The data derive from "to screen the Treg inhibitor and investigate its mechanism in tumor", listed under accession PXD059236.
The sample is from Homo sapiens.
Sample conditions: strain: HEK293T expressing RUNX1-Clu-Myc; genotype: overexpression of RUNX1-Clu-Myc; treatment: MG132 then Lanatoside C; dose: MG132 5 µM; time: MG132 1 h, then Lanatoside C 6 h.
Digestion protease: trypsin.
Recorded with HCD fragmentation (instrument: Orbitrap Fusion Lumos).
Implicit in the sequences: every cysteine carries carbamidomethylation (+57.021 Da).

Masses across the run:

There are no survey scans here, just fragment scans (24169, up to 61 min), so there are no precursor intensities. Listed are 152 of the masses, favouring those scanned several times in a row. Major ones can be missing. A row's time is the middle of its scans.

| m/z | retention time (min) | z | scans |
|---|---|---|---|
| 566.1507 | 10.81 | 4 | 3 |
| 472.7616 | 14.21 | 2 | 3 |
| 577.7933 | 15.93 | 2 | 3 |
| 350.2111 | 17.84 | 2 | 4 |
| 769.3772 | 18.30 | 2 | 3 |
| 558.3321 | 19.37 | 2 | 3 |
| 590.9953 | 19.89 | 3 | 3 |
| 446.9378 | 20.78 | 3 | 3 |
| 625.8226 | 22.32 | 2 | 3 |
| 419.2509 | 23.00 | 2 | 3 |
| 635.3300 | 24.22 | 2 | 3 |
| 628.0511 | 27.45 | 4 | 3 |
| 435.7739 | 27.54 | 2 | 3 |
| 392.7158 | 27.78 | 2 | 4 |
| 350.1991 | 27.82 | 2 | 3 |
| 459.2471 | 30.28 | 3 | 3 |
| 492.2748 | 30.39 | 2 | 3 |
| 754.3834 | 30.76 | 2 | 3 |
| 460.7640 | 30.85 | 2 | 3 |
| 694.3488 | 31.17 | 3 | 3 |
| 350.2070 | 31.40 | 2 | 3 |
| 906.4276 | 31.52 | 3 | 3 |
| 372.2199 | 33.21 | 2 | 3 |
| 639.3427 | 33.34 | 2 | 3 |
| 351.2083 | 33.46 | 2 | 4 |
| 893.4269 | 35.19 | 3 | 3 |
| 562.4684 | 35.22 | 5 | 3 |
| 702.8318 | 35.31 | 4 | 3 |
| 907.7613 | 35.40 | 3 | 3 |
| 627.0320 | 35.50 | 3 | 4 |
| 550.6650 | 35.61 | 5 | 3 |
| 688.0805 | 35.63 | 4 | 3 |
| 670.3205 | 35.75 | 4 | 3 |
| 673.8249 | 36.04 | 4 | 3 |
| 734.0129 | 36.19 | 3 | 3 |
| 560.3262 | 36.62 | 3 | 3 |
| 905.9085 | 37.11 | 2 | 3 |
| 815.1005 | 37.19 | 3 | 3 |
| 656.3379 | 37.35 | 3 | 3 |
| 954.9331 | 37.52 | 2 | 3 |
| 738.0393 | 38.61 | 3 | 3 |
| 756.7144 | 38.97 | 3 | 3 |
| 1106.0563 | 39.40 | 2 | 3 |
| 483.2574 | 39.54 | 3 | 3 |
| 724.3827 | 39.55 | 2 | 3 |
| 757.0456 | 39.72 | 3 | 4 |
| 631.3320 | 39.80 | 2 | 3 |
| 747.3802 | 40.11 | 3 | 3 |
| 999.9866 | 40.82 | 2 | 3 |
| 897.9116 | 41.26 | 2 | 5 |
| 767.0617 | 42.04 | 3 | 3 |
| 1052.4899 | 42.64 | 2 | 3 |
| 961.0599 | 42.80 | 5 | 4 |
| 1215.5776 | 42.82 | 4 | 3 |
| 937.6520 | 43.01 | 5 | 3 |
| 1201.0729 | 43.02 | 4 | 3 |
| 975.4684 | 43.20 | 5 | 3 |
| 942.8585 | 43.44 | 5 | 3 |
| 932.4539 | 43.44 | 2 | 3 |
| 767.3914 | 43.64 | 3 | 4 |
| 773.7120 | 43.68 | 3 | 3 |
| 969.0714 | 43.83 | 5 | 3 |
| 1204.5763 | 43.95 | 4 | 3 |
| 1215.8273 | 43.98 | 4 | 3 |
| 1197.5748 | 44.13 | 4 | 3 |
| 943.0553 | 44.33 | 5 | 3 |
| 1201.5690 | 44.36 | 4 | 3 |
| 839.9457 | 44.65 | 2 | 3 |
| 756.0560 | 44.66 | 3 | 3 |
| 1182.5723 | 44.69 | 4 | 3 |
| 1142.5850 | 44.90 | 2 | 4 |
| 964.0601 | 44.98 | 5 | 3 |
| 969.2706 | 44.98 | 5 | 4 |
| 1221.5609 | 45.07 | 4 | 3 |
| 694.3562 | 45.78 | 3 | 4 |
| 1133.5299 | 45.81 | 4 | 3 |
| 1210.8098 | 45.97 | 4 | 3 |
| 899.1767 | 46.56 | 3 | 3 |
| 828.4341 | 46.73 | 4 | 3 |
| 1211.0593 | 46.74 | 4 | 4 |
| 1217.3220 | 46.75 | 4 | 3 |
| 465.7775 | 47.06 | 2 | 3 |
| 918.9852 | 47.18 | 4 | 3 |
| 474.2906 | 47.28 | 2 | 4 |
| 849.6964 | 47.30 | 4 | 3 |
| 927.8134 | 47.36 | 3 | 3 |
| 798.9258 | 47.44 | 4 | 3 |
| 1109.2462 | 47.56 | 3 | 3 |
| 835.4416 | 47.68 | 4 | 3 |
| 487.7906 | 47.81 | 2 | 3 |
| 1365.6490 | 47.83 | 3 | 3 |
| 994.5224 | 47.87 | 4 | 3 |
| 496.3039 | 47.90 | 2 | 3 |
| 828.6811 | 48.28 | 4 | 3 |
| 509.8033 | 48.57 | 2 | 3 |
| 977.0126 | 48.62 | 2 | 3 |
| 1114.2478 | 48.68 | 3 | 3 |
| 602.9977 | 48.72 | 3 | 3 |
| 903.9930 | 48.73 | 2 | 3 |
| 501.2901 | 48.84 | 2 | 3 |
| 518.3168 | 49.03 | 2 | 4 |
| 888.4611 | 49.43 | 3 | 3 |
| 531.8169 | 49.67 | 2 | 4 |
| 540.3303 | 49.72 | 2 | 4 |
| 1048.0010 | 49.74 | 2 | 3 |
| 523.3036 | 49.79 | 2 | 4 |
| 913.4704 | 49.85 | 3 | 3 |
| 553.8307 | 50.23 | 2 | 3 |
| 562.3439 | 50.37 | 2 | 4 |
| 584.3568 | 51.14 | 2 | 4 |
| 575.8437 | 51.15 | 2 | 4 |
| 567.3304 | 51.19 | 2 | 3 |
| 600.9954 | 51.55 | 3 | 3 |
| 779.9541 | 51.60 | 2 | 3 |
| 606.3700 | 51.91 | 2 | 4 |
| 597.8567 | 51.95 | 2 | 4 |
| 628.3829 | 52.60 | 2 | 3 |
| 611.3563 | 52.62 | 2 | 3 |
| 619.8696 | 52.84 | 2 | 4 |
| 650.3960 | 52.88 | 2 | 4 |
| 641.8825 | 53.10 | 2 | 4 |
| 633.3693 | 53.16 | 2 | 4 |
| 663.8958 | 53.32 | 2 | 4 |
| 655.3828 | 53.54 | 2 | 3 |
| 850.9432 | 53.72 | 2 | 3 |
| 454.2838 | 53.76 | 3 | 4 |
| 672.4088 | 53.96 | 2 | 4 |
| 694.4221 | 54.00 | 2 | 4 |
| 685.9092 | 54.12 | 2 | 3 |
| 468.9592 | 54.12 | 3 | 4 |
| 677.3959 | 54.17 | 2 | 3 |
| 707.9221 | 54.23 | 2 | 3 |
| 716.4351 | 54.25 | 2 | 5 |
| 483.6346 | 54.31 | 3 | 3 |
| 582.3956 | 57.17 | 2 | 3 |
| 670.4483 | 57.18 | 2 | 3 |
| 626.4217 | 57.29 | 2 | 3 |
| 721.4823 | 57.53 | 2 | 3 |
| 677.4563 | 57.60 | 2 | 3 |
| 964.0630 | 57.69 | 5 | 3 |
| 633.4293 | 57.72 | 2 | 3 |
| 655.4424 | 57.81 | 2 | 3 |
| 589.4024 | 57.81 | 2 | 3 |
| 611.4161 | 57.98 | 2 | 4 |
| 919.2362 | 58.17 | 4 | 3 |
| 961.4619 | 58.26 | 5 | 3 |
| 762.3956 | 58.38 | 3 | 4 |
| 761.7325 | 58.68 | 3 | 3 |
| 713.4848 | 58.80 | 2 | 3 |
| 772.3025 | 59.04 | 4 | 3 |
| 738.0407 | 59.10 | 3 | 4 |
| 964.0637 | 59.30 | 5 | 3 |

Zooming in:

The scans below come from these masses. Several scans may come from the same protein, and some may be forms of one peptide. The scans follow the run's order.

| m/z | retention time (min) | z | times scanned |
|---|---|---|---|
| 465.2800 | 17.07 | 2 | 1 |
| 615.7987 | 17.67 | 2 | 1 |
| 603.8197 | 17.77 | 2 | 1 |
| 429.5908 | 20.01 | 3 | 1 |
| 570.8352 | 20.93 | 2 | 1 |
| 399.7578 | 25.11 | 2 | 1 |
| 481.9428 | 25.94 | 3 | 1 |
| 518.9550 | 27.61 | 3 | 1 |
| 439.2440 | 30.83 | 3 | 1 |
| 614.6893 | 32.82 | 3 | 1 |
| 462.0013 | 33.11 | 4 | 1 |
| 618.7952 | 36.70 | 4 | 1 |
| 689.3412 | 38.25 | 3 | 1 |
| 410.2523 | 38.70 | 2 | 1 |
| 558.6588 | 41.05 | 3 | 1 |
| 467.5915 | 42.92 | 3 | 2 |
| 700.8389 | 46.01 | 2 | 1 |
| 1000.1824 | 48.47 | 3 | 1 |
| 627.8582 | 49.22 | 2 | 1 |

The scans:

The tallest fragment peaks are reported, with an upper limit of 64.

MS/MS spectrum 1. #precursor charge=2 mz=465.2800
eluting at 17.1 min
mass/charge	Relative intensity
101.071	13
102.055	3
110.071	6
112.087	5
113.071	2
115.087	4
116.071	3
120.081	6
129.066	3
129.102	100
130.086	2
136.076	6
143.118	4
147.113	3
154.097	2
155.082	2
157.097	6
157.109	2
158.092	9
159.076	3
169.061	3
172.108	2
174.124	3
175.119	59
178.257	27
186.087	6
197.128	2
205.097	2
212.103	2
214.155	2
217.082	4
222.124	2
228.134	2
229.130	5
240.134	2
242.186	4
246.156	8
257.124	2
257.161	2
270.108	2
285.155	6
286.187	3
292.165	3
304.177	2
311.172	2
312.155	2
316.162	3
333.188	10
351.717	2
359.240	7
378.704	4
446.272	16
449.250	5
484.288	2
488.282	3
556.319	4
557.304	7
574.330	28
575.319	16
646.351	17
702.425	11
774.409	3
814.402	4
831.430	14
Interpreted peaks: 175.119 (y1) | 246.156 (y2) | 333.188 (y3) | 446.272 (y4) | 574.330 (y5) | 702.425 (y6) | 351.717 (y6 2+) | 228.134 (b3) | 484.288 (b5) | 157.109 (y1-H2O) | 158.092 (y1-NH3) | 229.130 (y2-NH3) | 316.162 (y3-NH3) | 556.319 (y5-H2O) | 557.304 (y5-NH3) | 101.071 (imm(Q)) | 112.087 (imm(R-NH3))
Candidate: GGLKQLSAR (0.99)
From: ATP-dependent RNA helicase DDX54 (DDX54, Q8TDD1)

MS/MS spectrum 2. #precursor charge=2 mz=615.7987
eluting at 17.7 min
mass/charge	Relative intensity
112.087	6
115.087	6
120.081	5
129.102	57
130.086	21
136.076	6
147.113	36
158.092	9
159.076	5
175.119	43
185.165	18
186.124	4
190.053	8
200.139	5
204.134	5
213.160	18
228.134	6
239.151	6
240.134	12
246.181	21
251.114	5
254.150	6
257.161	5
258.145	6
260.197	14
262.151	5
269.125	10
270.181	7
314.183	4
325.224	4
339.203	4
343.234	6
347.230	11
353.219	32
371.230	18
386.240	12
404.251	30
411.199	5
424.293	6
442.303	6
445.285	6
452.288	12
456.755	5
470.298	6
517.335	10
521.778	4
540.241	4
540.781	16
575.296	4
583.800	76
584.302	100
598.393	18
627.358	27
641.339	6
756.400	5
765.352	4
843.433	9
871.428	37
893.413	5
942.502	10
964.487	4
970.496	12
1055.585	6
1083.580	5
Interpreted peaks: 175.119 (y1) | 627.358 (y7) | 314.183 (y7 2+) | 756.400 (y8) | 456.755 (y9 2+) | 190.053 (b1) | 158.092 (y1-NH3) | 257.161 (y2-NH3) | 411.199 (b3-CH4SO) | 540.241 (b4-CH4SO) | 765.352 (b7-CH4SO) | 893.413 (b9-CH4SO) | 583.800 (prec-CH4SO 2+) | 112.087 (imm(R-NH3)) | 584.302 (prec-CH4SO 2+ iso1)
Candidate: [+42.0106]-M[+15.9949]EREPGAAGVR (0.90)
From: Nucleolar complex protein 4 homolog (NOC4L, Q9BVI4)

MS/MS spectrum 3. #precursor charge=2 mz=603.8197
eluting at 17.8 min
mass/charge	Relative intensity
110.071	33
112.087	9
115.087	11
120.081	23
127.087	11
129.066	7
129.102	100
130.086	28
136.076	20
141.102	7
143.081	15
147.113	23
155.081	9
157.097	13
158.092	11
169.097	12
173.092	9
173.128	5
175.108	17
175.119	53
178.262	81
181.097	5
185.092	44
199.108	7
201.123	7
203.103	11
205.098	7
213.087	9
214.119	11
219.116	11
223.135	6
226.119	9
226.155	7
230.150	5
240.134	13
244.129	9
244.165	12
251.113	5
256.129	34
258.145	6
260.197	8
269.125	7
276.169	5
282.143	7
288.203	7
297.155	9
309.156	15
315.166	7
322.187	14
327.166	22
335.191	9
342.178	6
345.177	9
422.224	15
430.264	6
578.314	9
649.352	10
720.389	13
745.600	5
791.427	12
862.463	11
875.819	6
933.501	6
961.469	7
Interpreted peaks: 147.113 (y1) | 335.191 (y3) | 422.224 (y4) | 578.314 (y6) | 649.352 (y7) | 720.389 (y8) | 791.427 (y9) | 862.463 (y10) | 933.501 (y11) | 203.103 (b2) | 345.177 (b4) | 129.102 (y1-H2O) | 130.086 (y1-NH3) | 230.150 (y2-H2O) | 185.092 (b2-H2O) | 256.129 (b3-H2O) | 327.166 (b4-H2O) | 175.108 (a2) | 214.119 (int AAA) | 226.119 (int TAA-H2O) | 244.129 (int TAA) | 315.166 (int TAAA)
Candidate: TTAAAAAAGVSSTK (0.99)
From: Melanoma-associated antigen B2 (MAGEB2, O15479)

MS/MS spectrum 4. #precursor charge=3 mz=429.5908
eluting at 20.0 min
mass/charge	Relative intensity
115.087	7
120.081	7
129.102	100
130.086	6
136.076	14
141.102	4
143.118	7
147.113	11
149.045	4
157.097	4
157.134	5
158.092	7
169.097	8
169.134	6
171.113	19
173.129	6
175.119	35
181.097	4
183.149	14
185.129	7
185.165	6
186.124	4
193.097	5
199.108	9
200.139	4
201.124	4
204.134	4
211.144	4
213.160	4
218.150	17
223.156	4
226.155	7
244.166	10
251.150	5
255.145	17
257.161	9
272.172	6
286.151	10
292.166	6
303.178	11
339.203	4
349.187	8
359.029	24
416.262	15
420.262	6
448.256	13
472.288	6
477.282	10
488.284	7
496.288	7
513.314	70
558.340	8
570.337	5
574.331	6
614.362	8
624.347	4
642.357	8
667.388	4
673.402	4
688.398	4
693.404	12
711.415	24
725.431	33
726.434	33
Interpreted peaks: 175.119 (y1) | 303.178 (y2) | 416.262 (y3) | 513.314 (y4) | 257.161 (y4 2+) | 614.362 (y5) | 711.415 (y6) | 186.124 (b2) | 349.187 (b3) | 477.282 (b4) | 673.402 (b6) | 158.092 (y1-NH3) | 286.151 (y2-NH3) | 496.288 (y4-NH3) | 693.404 (y6-H2O) | 169.097 (b2-NH3) | 558.340 (b5-H2O) | 339.203 (int PIQ) | 448.256 (int GYKV) | 488.284 (int YKVP) | 136.076 (imm(Y))
Candidate: KGYKVPTPIQR (0.99)
From: ATP-dependent RNA helicase DDX54 (DDX54, Q8TDD1)

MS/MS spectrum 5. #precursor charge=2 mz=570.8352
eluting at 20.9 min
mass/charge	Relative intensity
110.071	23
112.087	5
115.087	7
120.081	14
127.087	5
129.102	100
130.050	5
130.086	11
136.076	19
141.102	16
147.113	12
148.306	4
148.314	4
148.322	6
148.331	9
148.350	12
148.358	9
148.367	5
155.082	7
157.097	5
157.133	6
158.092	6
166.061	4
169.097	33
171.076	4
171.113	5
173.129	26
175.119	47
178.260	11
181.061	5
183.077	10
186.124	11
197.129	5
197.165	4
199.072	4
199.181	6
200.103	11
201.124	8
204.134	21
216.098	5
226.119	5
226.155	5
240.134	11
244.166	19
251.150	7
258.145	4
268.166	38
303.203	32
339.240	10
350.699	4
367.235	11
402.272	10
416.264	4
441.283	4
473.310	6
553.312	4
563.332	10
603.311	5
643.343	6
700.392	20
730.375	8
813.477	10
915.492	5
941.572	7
Interpreted peaks: 175.119 (y1) | 416.264 (y3) | 563.332 (y4) | 700.392 (y5) | 350.699 (y5 2+) | 813.477 (y6) | 941.572 (y7) | 200.103 (b2) | 441.283 (b4) | 158.092 (y1-NH3) | 183.077 (b2-NH3) | 110.071 (imm(H)) | 112.087 (imm(R-NH3)) | 120.081 (imm(F))
Candidate: AQKLHFLQR (0.99)
From: ATP-dependent RNA helicase DDX54 (DDX54, Q8TDD1)

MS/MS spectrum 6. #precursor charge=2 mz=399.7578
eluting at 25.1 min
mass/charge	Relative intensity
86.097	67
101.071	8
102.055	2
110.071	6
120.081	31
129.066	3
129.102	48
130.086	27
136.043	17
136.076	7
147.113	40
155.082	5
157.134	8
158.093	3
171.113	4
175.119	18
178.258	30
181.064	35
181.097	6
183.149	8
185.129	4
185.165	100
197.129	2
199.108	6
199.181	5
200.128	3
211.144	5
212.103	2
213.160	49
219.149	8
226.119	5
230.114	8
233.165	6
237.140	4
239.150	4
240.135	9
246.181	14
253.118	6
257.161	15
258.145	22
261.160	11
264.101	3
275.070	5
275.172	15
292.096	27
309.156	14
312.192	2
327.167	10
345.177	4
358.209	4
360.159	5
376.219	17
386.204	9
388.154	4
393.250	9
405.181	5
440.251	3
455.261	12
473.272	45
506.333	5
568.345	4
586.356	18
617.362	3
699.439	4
Interpreted peaks: 147.113 (y1) | 275.172 (y2) | 376.219 (y3) | 473.272 (y4) | 237.140 (y4 2+) | 586.356 (y5) | 699.439 (y6) | 213.160 (b2) | 129.102 (y1-H2O) | 130.086 (y1-NH3) | 257.161 (y2-H2O) | 258.145 (y2-NH3) | 358.209 (y3-H2O) | 455.261 (y4-H2O) | 568.345 (y5-H2O) | 506.333 (b5-H2O) | 185.165 (a2) | 171.113 (int PT-CO) | 181.097 (int PT-H2O) | 183.149 (int LP-CO) | 199.108 (int PT) | 211.144 (int LP) | 212.103 (int TQ-H2O) | 230.114 (int TQ) | 309.156 (int PTQ-H2O) | 312.192 (int LPT) | 327.167 (int PTQ) | 440.251 (int LPTQ) | 86.097 (imm(L/I)) | 101.071 (imm(Q))
Candidate: VLLPTQK (0.95)
From: Protein LTV1 homolog (LTV1, Q96GA3)

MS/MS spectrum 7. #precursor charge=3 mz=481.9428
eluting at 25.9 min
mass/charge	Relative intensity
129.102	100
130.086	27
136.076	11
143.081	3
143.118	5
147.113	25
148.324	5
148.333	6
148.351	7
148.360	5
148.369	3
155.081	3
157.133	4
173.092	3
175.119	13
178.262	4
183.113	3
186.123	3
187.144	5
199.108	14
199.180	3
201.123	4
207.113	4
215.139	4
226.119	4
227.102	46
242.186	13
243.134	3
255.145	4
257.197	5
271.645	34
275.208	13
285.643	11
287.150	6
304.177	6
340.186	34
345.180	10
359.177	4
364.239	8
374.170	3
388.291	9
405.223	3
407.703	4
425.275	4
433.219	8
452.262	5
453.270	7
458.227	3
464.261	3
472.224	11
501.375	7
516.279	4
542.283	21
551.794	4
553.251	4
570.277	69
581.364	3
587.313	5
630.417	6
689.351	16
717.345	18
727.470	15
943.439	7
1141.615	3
Interpreted peaks: 147.113 (y1) | 275.208 (y2) | 388.291 (y3) | 501.375 (y4) | 630.417 (y5) | 727.470 (y6) | 364.239 (y6 2+) | 304.177 (b2) | 433.219 (b3) | 570.277 (b4) | 285.643 (b4 2+) | 717.345 (b5) | 359.177 (b5 2+) | 407.703 (b6 2+) | 943.439 (b7) | 472.224 (b7 2+) | 129.102 (y1-H2O) | 130.086 (y1-NH3) | 257.197 (y2-H2O) | 287.150 (b2-NH3) | 553.251 (b4-NH3) | 405.223 (a3) | 542.283 (a4) | 689.351 (a5) | 340.186 (int PEI) | 374.170 (int FPE) | 453.270 (int PEIL) | 581.364 (int PEILK)
Candidate: FREHFPEILKK (0.99)
From: Melanoma-associated antigen B2 (MAGEB2, O15479)

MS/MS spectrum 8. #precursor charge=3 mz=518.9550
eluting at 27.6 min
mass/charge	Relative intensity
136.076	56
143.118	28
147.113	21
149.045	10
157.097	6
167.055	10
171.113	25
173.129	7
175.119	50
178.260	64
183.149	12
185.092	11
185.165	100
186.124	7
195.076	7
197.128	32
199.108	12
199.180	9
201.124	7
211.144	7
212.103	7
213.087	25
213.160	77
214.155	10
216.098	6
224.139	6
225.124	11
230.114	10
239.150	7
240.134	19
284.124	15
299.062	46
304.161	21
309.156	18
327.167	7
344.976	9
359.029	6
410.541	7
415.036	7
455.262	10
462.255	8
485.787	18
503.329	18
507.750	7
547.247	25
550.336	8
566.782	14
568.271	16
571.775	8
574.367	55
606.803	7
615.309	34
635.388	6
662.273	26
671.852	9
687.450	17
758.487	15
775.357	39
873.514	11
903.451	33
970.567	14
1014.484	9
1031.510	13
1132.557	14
Against scan 6, this peptide measures about 756.34 Da heavier. Shared peaks include that scan's b2. Moved by the same mass, divided by the ion's charge: scan 6's y1 to 903.451 (y7 here), y2 to 1031.510 (y8 here), y3 to 1132.557 (y9 here), y4 2+ to 615.309 (y10 2+ here).
Interpreted peaks: 175.119 (y1) | 304.161 (y2) | 547.247 (y4) | 662.273 (y5) | 775.357 (y6) | 903.451 (y7) | 1031.510 (y8) | 1132.557 (y9) | 566.782 (y9 2+) | 615.309 (y10 2+) | 410.541 (y10 3+) | 671.852 (y11 2+) | 213.160 (b2) | 1014.484 (y8-NH3) | 507.750 (y8-NH3 2+) | 185.165 (a2) | 309.156 (int PTQ-H2O) | 327.167 (int PTQ) | 455.262 (int PTQK)
Candidate: VLLPTQKIDNEER (0.99)
From: Protein LTV1 homolog (LTV1, Q96GA3)

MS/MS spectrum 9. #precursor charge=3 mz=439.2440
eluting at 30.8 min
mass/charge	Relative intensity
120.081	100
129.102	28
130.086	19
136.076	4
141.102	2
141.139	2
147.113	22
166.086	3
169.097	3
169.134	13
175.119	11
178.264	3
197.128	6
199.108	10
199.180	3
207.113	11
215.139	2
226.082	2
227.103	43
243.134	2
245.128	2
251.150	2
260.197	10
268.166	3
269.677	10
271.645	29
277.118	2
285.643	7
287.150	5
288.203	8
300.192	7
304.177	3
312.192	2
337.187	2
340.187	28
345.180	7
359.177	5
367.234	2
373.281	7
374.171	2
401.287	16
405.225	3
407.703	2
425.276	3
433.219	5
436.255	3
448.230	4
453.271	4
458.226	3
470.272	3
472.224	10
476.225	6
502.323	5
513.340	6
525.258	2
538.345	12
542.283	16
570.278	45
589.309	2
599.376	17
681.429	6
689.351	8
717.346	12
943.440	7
Relative to scan 7, the neutral mass is about 128.10 Da lighter. Recurring here: scan 7's b4, b4 2+, b5, b5 2+, b6 2+, b7, b7 2+ and y1. Shifted by that mass, divided by the ion's charge: scan 7's y3 to 260.197 (y2 here), y4 to 373.281 (y3 here), y5 to 502.323 (y4 here), y6 to 599.376 (y5 here), y6 2+ to 300.192 (y5 2+ here).
Interpreted peaks: 147.113 (y1) | 260.197 (y2) | 373.281 (y3) | 502.323 (y4) | 599.376 (y5) | 300.192 (y5 2+) | 304.177 (b2) | 433.219 (b3) | 570.278 (b4) | 285.643 (b4 2+) | 717.346 (b5) | 359.177 (b5 2+) | 407.703 (b6 2+) | 943.440 (b7) | 472.224 (b7 2+) | 129.102 (y1-H2O) | 130.086 (y1-NH3) | 287.150 (b2-NH3) | 405.225 (a3) | 542.283 (a4) | 689.351 (a5) | 199.108 (int PE-CO) | 215.139 (int EI-CO) | 227.103 (int PE) | 243.134 (int EI) | 245.128 (int FP) | 340.187 (int PEI) | 374.171 (int FPE) | 453.271 (int PEIL) | 120.081 (imm(F))
Candidate: FREHFPEILK (0.99)
From: Melanoma-associated antigen B2 (MAGEB2, O15479)

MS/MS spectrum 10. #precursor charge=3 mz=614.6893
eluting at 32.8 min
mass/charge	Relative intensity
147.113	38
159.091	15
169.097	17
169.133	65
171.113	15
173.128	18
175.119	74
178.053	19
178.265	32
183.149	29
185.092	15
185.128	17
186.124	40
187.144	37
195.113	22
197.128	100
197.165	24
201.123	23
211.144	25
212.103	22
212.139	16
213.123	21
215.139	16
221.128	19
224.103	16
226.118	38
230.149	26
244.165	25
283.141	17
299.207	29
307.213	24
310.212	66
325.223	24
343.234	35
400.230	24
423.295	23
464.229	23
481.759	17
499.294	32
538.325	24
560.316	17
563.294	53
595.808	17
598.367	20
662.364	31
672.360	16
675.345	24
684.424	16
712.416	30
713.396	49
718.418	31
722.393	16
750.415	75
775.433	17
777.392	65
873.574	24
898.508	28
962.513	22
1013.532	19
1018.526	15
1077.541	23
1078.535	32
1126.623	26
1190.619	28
Interpreted peaks: 175.119 (y1) | 464.229 (y4) | 563.294 (y5) | 662.364 (y6) | 777.392 (y7) | 962.513 (y9) | 481.759 (y9 2+) | 1077.541 (y10) | 1190.619 (y11) | 595.808 (y11 2+) | 750.415 (y14 2+) | 230.149 (b2) | 343.234 (b3) | 400.230 (y4-CH4SO) | 224.103 (y4-NH3 2+) | 598.367 (y6-CH4SO) | 713.396 (y7-CH4SO) | 898.508 (y9-CH4SO) | 1013.532 (y10-CH4SO) | 1126.623 (y11-CH4SO) | 718.418 (y14-CH4SO 2+) | 212.139 (b2-H2O) | 213.123 (b2-NH3) | 325.223 (b3-H2O) | 310.212 (int IPV) | 423.295 (int IPVI) | 538.325 (int PVILD)
Candidate: KTIPVILDGKDVVAM[+15.9949]AR (0.99)
From: ATP-dependent RNA helicase DDX54 (DDX54, Q8TDD1)

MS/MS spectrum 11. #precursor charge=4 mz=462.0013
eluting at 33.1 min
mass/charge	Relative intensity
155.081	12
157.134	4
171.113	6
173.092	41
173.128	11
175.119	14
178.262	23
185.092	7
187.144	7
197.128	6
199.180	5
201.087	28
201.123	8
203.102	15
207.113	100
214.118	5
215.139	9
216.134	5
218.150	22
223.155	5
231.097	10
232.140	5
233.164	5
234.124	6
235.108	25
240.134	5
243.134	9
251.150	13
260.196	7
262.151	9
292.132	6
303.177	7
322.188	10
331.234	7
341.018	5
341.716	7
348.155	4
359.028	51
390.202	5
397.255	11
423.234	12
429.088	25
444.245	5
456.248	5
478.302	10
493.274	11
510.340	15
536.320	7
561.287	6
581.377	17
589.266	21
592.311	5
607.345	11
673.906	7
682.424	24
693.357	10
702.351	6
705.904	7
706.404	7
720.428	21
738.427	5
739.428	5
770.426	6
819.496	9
Interpreted peaks: 218.150 (y2) | 331.234 (y3) | 478.302 (y4) | 607.345 (y5) | 720.428 (y6) | 819.496 (y7) | 705.904 (y12 2+) | 770.426 (y13 2+) | 444.245 (y15 4+) | 235.108 (b2) | 201.123 (y2-NH3) | 673.906 (y12-CH4SO 2+) | 738.427 (y13-CH4SO 2+) | 207.113 (a2) | 390.202 (int LEF) | 706.404 (y12 2+ iso1)
Candidate: AYAETSKM[+15.9949]KVLEFLAK (0.99)
From: Melanoma-associated antigen B2 (MAGEB2, O15479)

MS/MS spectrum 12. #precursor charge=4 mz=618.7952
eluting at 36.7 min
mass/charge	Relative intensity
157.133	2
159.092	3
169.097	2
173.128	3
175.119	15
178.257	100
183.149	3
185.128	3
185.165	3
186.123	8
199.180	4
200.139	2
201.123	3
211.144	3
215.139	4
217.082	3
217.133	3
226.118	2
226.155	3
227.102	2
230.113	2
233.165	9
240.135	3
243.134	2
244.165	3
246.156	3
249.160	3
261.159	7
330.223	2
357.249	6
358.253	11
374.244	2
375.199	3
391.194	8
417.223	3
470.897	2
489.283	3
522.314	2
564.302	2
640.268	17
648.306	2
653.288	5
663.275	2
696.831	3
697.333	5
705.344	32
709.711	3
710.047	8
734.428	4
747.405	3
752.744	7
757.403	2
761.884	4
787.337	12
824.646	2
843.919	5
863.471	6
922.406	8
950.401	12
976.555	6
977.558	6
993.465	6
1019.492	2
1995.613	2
Interpreted peaks: 175.119 (y1) | 391.194 (y3) | 653.288 (y5) | 993.465 (y8) | 705.344 (y11 2+) | 761.884 (y12 2+) | 697.333 (y16 3+) | 640.268 (b5) | 787.337 (b6) | 950.401 (b7) | 648.306 (y10-NH3 2+) | 696.831 (y11-NH3 2+) | 843.919 (b13-H2O 2+) | 922.406 (a7) | 417.223 (int PYR) | 757.403 (int PYRPKD)
Candidate: [-17.0265]-QRDQEFYIPYRPKDFDSER (0.99)
From: ATP-dependent RNA helicase DDX54 (DDX54, Q8TDD1)

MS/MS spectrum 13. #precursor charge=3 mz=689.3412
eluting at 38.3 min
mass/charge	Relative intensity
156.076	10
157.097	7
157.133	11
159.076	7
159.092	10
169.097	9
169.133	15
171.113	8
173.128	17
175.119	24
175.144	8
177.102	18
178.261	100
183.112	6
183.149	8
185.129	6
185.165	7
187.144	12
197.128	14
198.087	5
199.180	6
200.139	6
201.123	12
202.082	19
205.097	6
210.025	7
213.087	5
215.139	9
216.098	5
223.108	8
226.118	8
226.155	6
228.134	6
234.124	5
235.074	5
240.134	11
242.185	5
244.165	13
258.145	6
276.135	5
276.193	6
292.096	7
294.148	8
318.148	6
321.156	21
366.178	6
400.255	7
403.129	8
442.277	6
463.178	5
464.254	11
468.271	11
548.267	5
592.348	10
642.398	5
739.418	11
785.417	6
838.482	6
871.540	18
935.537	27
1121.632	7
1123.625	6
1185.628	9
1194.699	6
Interpreted peaks: 294.148 (y2) | 464.254 (y4) | 592.348 (y5) | 739.418 (y6) | 838.482 (y7) | 935.537 (y8) | 468.271 (y8 2+) | 1185.628 (y10) | 202.082 (b3) | 276.135 (y2-H2O) | 400.255 (y4-CH4SO) | 871.540 (y8-CH4SO) | 1121.632 (y10-CH4SO)
Candidate: SGGFQSM[+15.9949]GLSYPVFKGIM[+15.9949]K (0.90)
From: ATP-dependent RNA helicase DDX54 (DDX54, Q8TDD1)

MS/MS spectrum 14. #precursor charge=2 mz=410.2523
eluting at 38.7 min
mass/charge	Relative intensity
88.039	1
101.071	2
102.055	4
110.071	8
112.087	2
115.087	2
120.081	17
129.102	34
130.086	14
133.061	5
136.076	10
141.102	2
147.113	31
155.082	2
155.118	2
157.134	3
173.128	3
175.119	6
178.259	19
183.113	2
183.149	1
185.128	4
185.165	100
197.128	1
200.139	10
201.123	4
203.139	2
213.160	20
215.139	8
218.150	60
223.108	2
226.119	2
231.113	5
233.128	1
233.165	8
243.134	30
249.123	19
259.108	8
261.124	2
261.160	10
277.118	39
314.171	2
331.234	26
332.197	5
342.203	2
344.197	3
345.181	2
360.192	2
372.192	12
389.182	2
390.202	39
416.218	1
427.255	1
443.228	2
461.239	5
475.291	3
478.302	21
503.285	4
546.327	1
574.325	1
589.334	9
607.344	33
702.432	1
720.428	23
Compared with scan 11, this peptide measures about 1025.49 Da lighter. Recurring here: scan 11's y2, y3, y4, y5 and y6.
Interpreted peaks: 147.113 (y1) | 218.150 (y2) | 331.234 (y3) | 478.302 (y4) | 607.344 (y5) | 720.428 (y6) | 213.160 (b2) | 342.203 (b3) | 129.102 (y1-H2O) | 130.086 (y1-NH3) | 200.139 (y2-H2O) | 201.123 (y2-NH3) | 589.334 (y5-H2O) | 185.165 (a2) | 157.134 (int LA-CO) | 185.128 (int LA) | 215.139 (int LE-CO) | 233.165 (int FL-CO) | 243.134 (int LE) | 249.123 (int EF-CO) | 259.108 (int EF-H2O) | 261.160 (int FL) | 277.118 (int EF) | 332.197 (int FLA) | 372.192 (int LEF-H2O) | 390.202 (int LEF) | 461.239 (int EFLA) | 503.285 (int LEFL) | 102.055 (imm(E)) | 120.081 (imm(F))
Candidate: VLEFLAK (0.99)
From: Melanoma-associated antigen B2 (MAGEB2, O15479) (or a close relative)

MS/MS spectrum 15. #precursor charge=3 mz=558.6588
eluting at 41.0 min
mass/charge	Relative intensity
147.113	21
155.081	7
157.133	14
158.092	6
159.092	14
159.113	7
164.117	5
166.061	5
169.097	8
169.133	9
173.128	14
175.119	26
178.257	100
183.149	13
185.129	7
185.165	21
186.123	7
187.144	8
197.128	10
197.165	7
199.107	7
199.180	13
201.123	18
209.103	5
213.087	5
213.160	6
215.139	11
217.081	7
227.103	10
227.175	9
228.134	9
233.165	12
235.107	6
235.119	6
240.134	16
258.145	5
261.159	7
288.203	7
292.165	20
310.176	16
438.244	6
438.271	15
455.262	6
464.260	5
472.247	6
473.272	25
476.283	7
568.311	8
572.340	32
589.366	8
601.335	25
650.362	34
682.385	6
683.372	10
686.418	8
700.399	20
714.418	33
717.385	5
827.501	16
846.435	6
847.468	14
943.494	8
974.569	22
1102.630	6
Interpreted peaks: 147.113 (y1) | 310.176 (y2) | 438.271 (y3) | 601.335 (y4) | 714.418 (y5) | 827.501 (y6) | 974.569 (y7) | 1102.630 (y8) | 473.272 (b5) | 572.340 (b6) | 700.399 (b7) | 847.468 (b8) | 292.165 (y2-H2O) | 199.107 (b2-NH3) | 455.262 (b5-H2O) | 228.134 (b5-H2O 2+) | 682.385 (b7-H2O) | 683.372 (b7-NH3) | 240.134 (int GSL-H2O) | 258.145 (int GSL) | 568.311 (int LYKY)
Candidate: KSGSLVQFLLYKYK (0.99)
From: Melanoma-associated antigen B2 (MAGEB2, O15479)

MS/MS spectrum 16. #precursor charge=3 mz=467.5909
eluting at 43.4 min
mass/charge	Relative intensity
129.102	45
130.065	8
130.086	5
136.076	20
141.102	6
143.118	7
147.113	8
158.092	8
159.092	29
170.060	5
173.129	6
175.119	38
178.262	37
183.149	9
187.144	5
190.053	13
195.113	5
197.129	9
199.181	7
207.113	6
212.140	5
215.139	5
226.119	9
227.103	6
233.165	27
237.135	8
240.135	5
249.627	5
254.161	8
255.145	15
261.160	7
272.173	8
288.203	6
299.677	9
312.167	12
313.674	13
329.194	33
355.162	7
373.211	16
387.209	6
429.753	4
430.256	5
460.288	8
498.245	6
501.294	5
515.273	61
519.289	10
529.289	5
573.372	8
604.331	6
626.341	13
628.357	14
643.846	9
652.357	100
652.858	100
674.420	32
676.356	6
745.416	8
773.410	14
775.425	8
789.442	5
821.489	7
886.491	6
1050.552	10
Interpreted peaks: 175.119 (y1) | 272.173 (y2) | 329.194 (y3) | 515.273 (y4) | 628.357 (y5) | 775.425 (y6) | 1050.552 (y8) | 652.357 (y10 2+) | 195.113 (b2) | 626.341 (b5) | 313.674 (b5 2+) | 773.410 (b6) | 387.209 (b6 2+) | 886.491 (b7) | 158.092 (y1-NH3) | 254.161 (y2-H2O) | 255.145 (y2-NH3) | 312.167 (y3-NH3) | 498.245 (y4-NH3) | 249.627 (y4-NH3 2+) | 643.846 (y10-NH3 2+) | 745.416 (a6) | 233.165 (int FL-CO) | 261.160 (int FL) | 529.289 (int PRFQ) | 676.356 (int PRFQF) | 789.442 (int PRFQFL) | 159.092 (imm(W)) | 652.858 (y10 2+ iso1)
Candidate: PPRFQFLWGPR (0.99)
From: Melanoma-associated antigen B2 (MAGEB2, O15479)

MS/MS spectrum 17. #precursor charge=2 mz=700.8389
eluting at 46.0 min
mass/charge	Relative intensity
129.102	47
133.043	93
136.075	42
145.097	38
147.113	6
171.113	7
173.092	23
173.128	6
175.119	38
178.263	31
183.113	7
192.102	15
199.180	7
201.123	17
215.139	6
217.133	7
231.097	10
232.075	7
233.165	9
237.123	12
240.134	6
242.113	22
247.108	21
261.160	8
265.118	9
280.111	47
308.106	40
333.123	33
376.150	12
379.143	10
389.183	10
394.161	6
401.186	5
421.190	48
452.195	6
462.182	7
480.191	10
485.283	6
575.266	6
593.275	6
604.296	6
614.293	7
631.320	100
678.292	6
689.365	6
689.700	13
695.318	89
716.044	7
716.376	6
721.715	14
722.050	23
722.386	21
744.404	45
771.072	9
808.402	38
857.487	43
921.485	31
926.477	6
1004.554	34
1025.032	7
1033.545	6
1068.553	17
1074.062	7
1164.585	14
Interpreted peaks: 175.119 (y1) | 695.318 (y5) | 808.402 (y6) | 921.485 (y7) | 1068.553 (y8) | 173.092 (b2) | 333.123 (b3) | 480.191 (b4) | 593.275 (b5) | 631.320 (y5-CH4SO) | 678.292 (y5-NH3) | 744.404 (y6-CH4SO) | 857.487 (y7-CH4SO) | 1004.554 (y8-CH4SO) | 1164.585 (y9-CH4SO) | 462.182 (b4-H2O) | 575.266 (b5-H2O) | 145.097 (a2) | 452.195 (a4) | 379.143 (int ACF) | 421.190 (int CFL) | 133.043 (imm(C(cam)))
Candidate: TACFLLPM[+15.9949]FER (0.99)
From: ATP-dependent RNA helicase DDX54 (DDX54, Q8TDD1)

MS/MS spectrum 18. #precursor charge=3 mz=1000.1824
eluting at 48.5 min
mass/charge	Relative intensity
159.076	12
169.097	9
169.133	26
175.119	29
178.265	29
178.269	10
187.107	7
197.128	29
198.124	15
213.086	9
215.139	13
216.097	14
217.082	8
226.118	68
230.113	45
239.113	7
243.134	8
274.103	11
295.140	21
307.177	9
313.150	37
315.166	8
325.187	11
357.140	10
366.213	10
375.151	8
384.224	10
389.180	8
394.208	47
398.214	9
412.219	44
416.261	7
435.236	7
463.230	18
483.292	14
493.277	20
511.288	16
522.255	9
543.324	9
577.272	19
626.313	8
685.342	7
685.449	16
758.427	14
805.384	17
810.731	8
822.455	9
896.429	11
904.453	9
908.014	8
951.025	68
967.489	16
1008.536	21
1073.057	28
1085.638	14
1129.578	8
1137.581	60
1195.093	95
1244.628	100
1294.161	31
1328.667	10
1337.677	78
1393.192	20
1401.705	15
Interpreted peaks: 175.119 (y1) | 416.261 (y4) | 685.449 (y6) | 1085.638 (y10) | 543.324 (y10 2+) | 758.427 (y14 2+) | 822.455 (y15 2+) | 951.025 (y18 2+) | 1008.536 (y19 2+) | 1073.057 (y20 2+) | 1137.581 (y21 2+) | 1195.093 (y22 2+) | 1244.628 (y23 2+) | 1294.161 (y24 2+) | 1337.677 (y25 2+) | 1401.705 (y26 2+) | 197.128 (b2) | 325.187 (b3) | 412.219 (b4) | 511.288 (b5) | 1328.667 (y25-H2O 2+) | 1393.192 (y26-NH3 2+) | 307.177 (b3-H2O) | 394.208 (b4-H2O) | 493.277 (b5-H2O) | 169.133 (a2) | 384.224 (a4) | 483.292 (a5) | 159.076 (int AS) | 169.097 (int SV-H2O) | 187.107 (int SV) | 198.124 (int PQ-CO) | 215.139 (int TL) | 216.097 (int QS) | 226.118 (int PQ) | 243.134 (int LE) | 295.140 (int PQS-H2O) | 313.150 (int PQS) | 315.166 (int QSV) | 626.313 (int PQSVVD)
Candidate: VPQSVVDEEDSGLQSTLEASLELRGLAR (0.99)
From: ATP-dependent RNA helicase DDX54 (DDX54, Q8TDD1)

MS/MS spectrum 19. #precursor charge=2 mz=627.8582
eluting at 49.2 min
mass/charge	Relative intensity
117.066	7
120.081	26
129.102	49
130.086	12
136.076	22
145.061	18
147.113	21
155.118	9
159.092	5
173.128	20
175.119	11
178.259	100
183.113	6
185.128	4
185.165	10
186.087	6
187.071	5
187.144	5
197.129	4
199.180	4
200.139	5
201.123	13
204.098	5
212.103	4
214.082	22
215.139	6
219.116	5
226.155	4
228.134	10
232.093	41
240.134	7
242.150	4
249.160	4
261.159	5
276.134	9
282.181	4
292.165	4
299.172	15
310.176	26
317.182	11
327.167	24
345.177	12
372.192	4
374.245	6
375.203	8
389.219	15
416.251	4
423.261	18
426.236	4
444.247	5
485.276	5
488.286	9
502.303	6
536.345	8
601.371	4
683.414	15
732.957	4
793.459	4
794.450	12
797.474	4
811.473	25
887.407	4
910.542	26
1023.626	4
Interpreted peaks: 147.113 (y1) | 310.176 (y2) | 423.261 (y3) | 536.345 (y4) | 683.414 (y5) | 811.473 (y6) | 910.542 (y7) | 1023.626 (y8) | 145.061 (b2) | 232.093 (b3) | 345.177 (b4) | 444.247 (b5) | 129.102 (y1-H2O) | 130.086 (y1-NH3) | 292.165 (y2-H2O) | 794.450 (y6-NH3) | 214.082 (b3-H2O) | 327.167 (b4-H2O) | 426.236 (b5-H2O) | 117.066 (a2) | 204.098 (a3) | 317.182 (a4) | 416.251 (a5) | 173.128 (int SL-CO) | 183.113 (int SL-H2O) | 200.139 (int VQ-CO) | 201.123 (int SL) | 228.134 (int VQ) | 261.159 (int FL) | 276.134 (int QF) | 374.245 (int FLL) | 375.203 (int VQF) | 389.219 (int QFL) | 488.286 (int LVQF) | 502.303 (int QFLL) | 120.081 (imm(F)) | 136.076 (imm(Y))
Candidate: SGSLVQFLLYK (0.99)
From: Melanoma-associated antigen B2 (MAGEB2, O15479)

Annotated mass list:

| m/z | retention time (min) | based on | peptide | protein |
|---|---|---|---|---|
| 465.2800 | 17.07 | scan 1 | GGLKQLSAR | DDX54 |
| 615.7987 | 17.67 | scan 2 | [+42.0106]-M[+15.9949]EREPGAAGVR | NOC4L |
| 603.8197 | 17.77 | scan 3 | TTAAAAAAGVSSTK | MAGEB2 |
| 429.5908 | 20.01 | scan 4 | KGYKVPTPIQR | DDX54 |
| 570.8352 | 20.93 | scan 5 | AQKLHFLQR | DDX54 |
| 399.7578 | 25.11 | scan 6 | VLLPTQK | LTV1 |
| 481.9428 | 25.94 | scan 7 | FREHFPEILKK | MAGEB2 |
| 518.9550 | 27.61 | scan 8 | VLLPTQKIDNEER | LTV1 |
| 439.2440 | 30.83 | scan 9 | FREHFPEILK | MAGEB2 |
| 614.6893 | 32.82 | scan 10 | KTIPVILDGKDVVAM[+15.9949]AR | DDX54 |
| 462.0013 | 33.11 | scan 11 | AYAETSKM[+15.9949]KVLEFLAK | MAGEB2 |
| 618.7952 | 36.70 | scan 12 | [-17.0265]-QRDQEFYIPYRPKDFDSER | DDX54 |
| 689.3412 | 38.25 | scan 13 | SGGFQSM[+15.9949]GLSYPVFKGIM[+15.9949]K | DDX54 |
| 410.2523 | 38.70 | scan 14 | VLEFLAK | MAGEB2 (or a close relative) |
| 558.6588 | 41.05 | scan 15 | KSGSLVQFLLYKYK | MAGEB2 |
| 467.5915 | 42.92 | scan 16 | PPRFQFLWGPR | MAGEB2 |
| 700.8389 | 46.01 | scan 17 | TACFLLPM[+15.9949]FER | DDX54 |
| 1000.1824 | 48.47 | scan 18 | VPQSVVDEEDSGLQSTLEASLELRGLAR | DDX54 |
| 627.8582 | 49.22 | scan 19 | SGSLVQFLLYK | MAGEB2 |

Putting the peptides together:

- Scans 1, 4, 5, 10, 12, 13, 17 and 18: 8 peptides of ATP-dependent RNA helicase DDX54 (DDX54, Q8TDD1). These scans cover residues 95-141, 147-157, 483-510, 675-693 and 836-853 of its 881 residues.
- Scans 3, 7, 9, 11, 14, 15, 16 and 19: 8 peptides of Melanoma-associated antigen B2 (MAGEB2, O15479). These scans cover residues 67-80, 114-127, 145-155 and 268-294 of its 319 residues. 1 of the peptides could also come from a close relative.
- Scans 6 and 8: 2 peptides of Protein LTV1 homolog (LTV1, Q96GA3). These scans cover residues 39-51 of its 475 residues.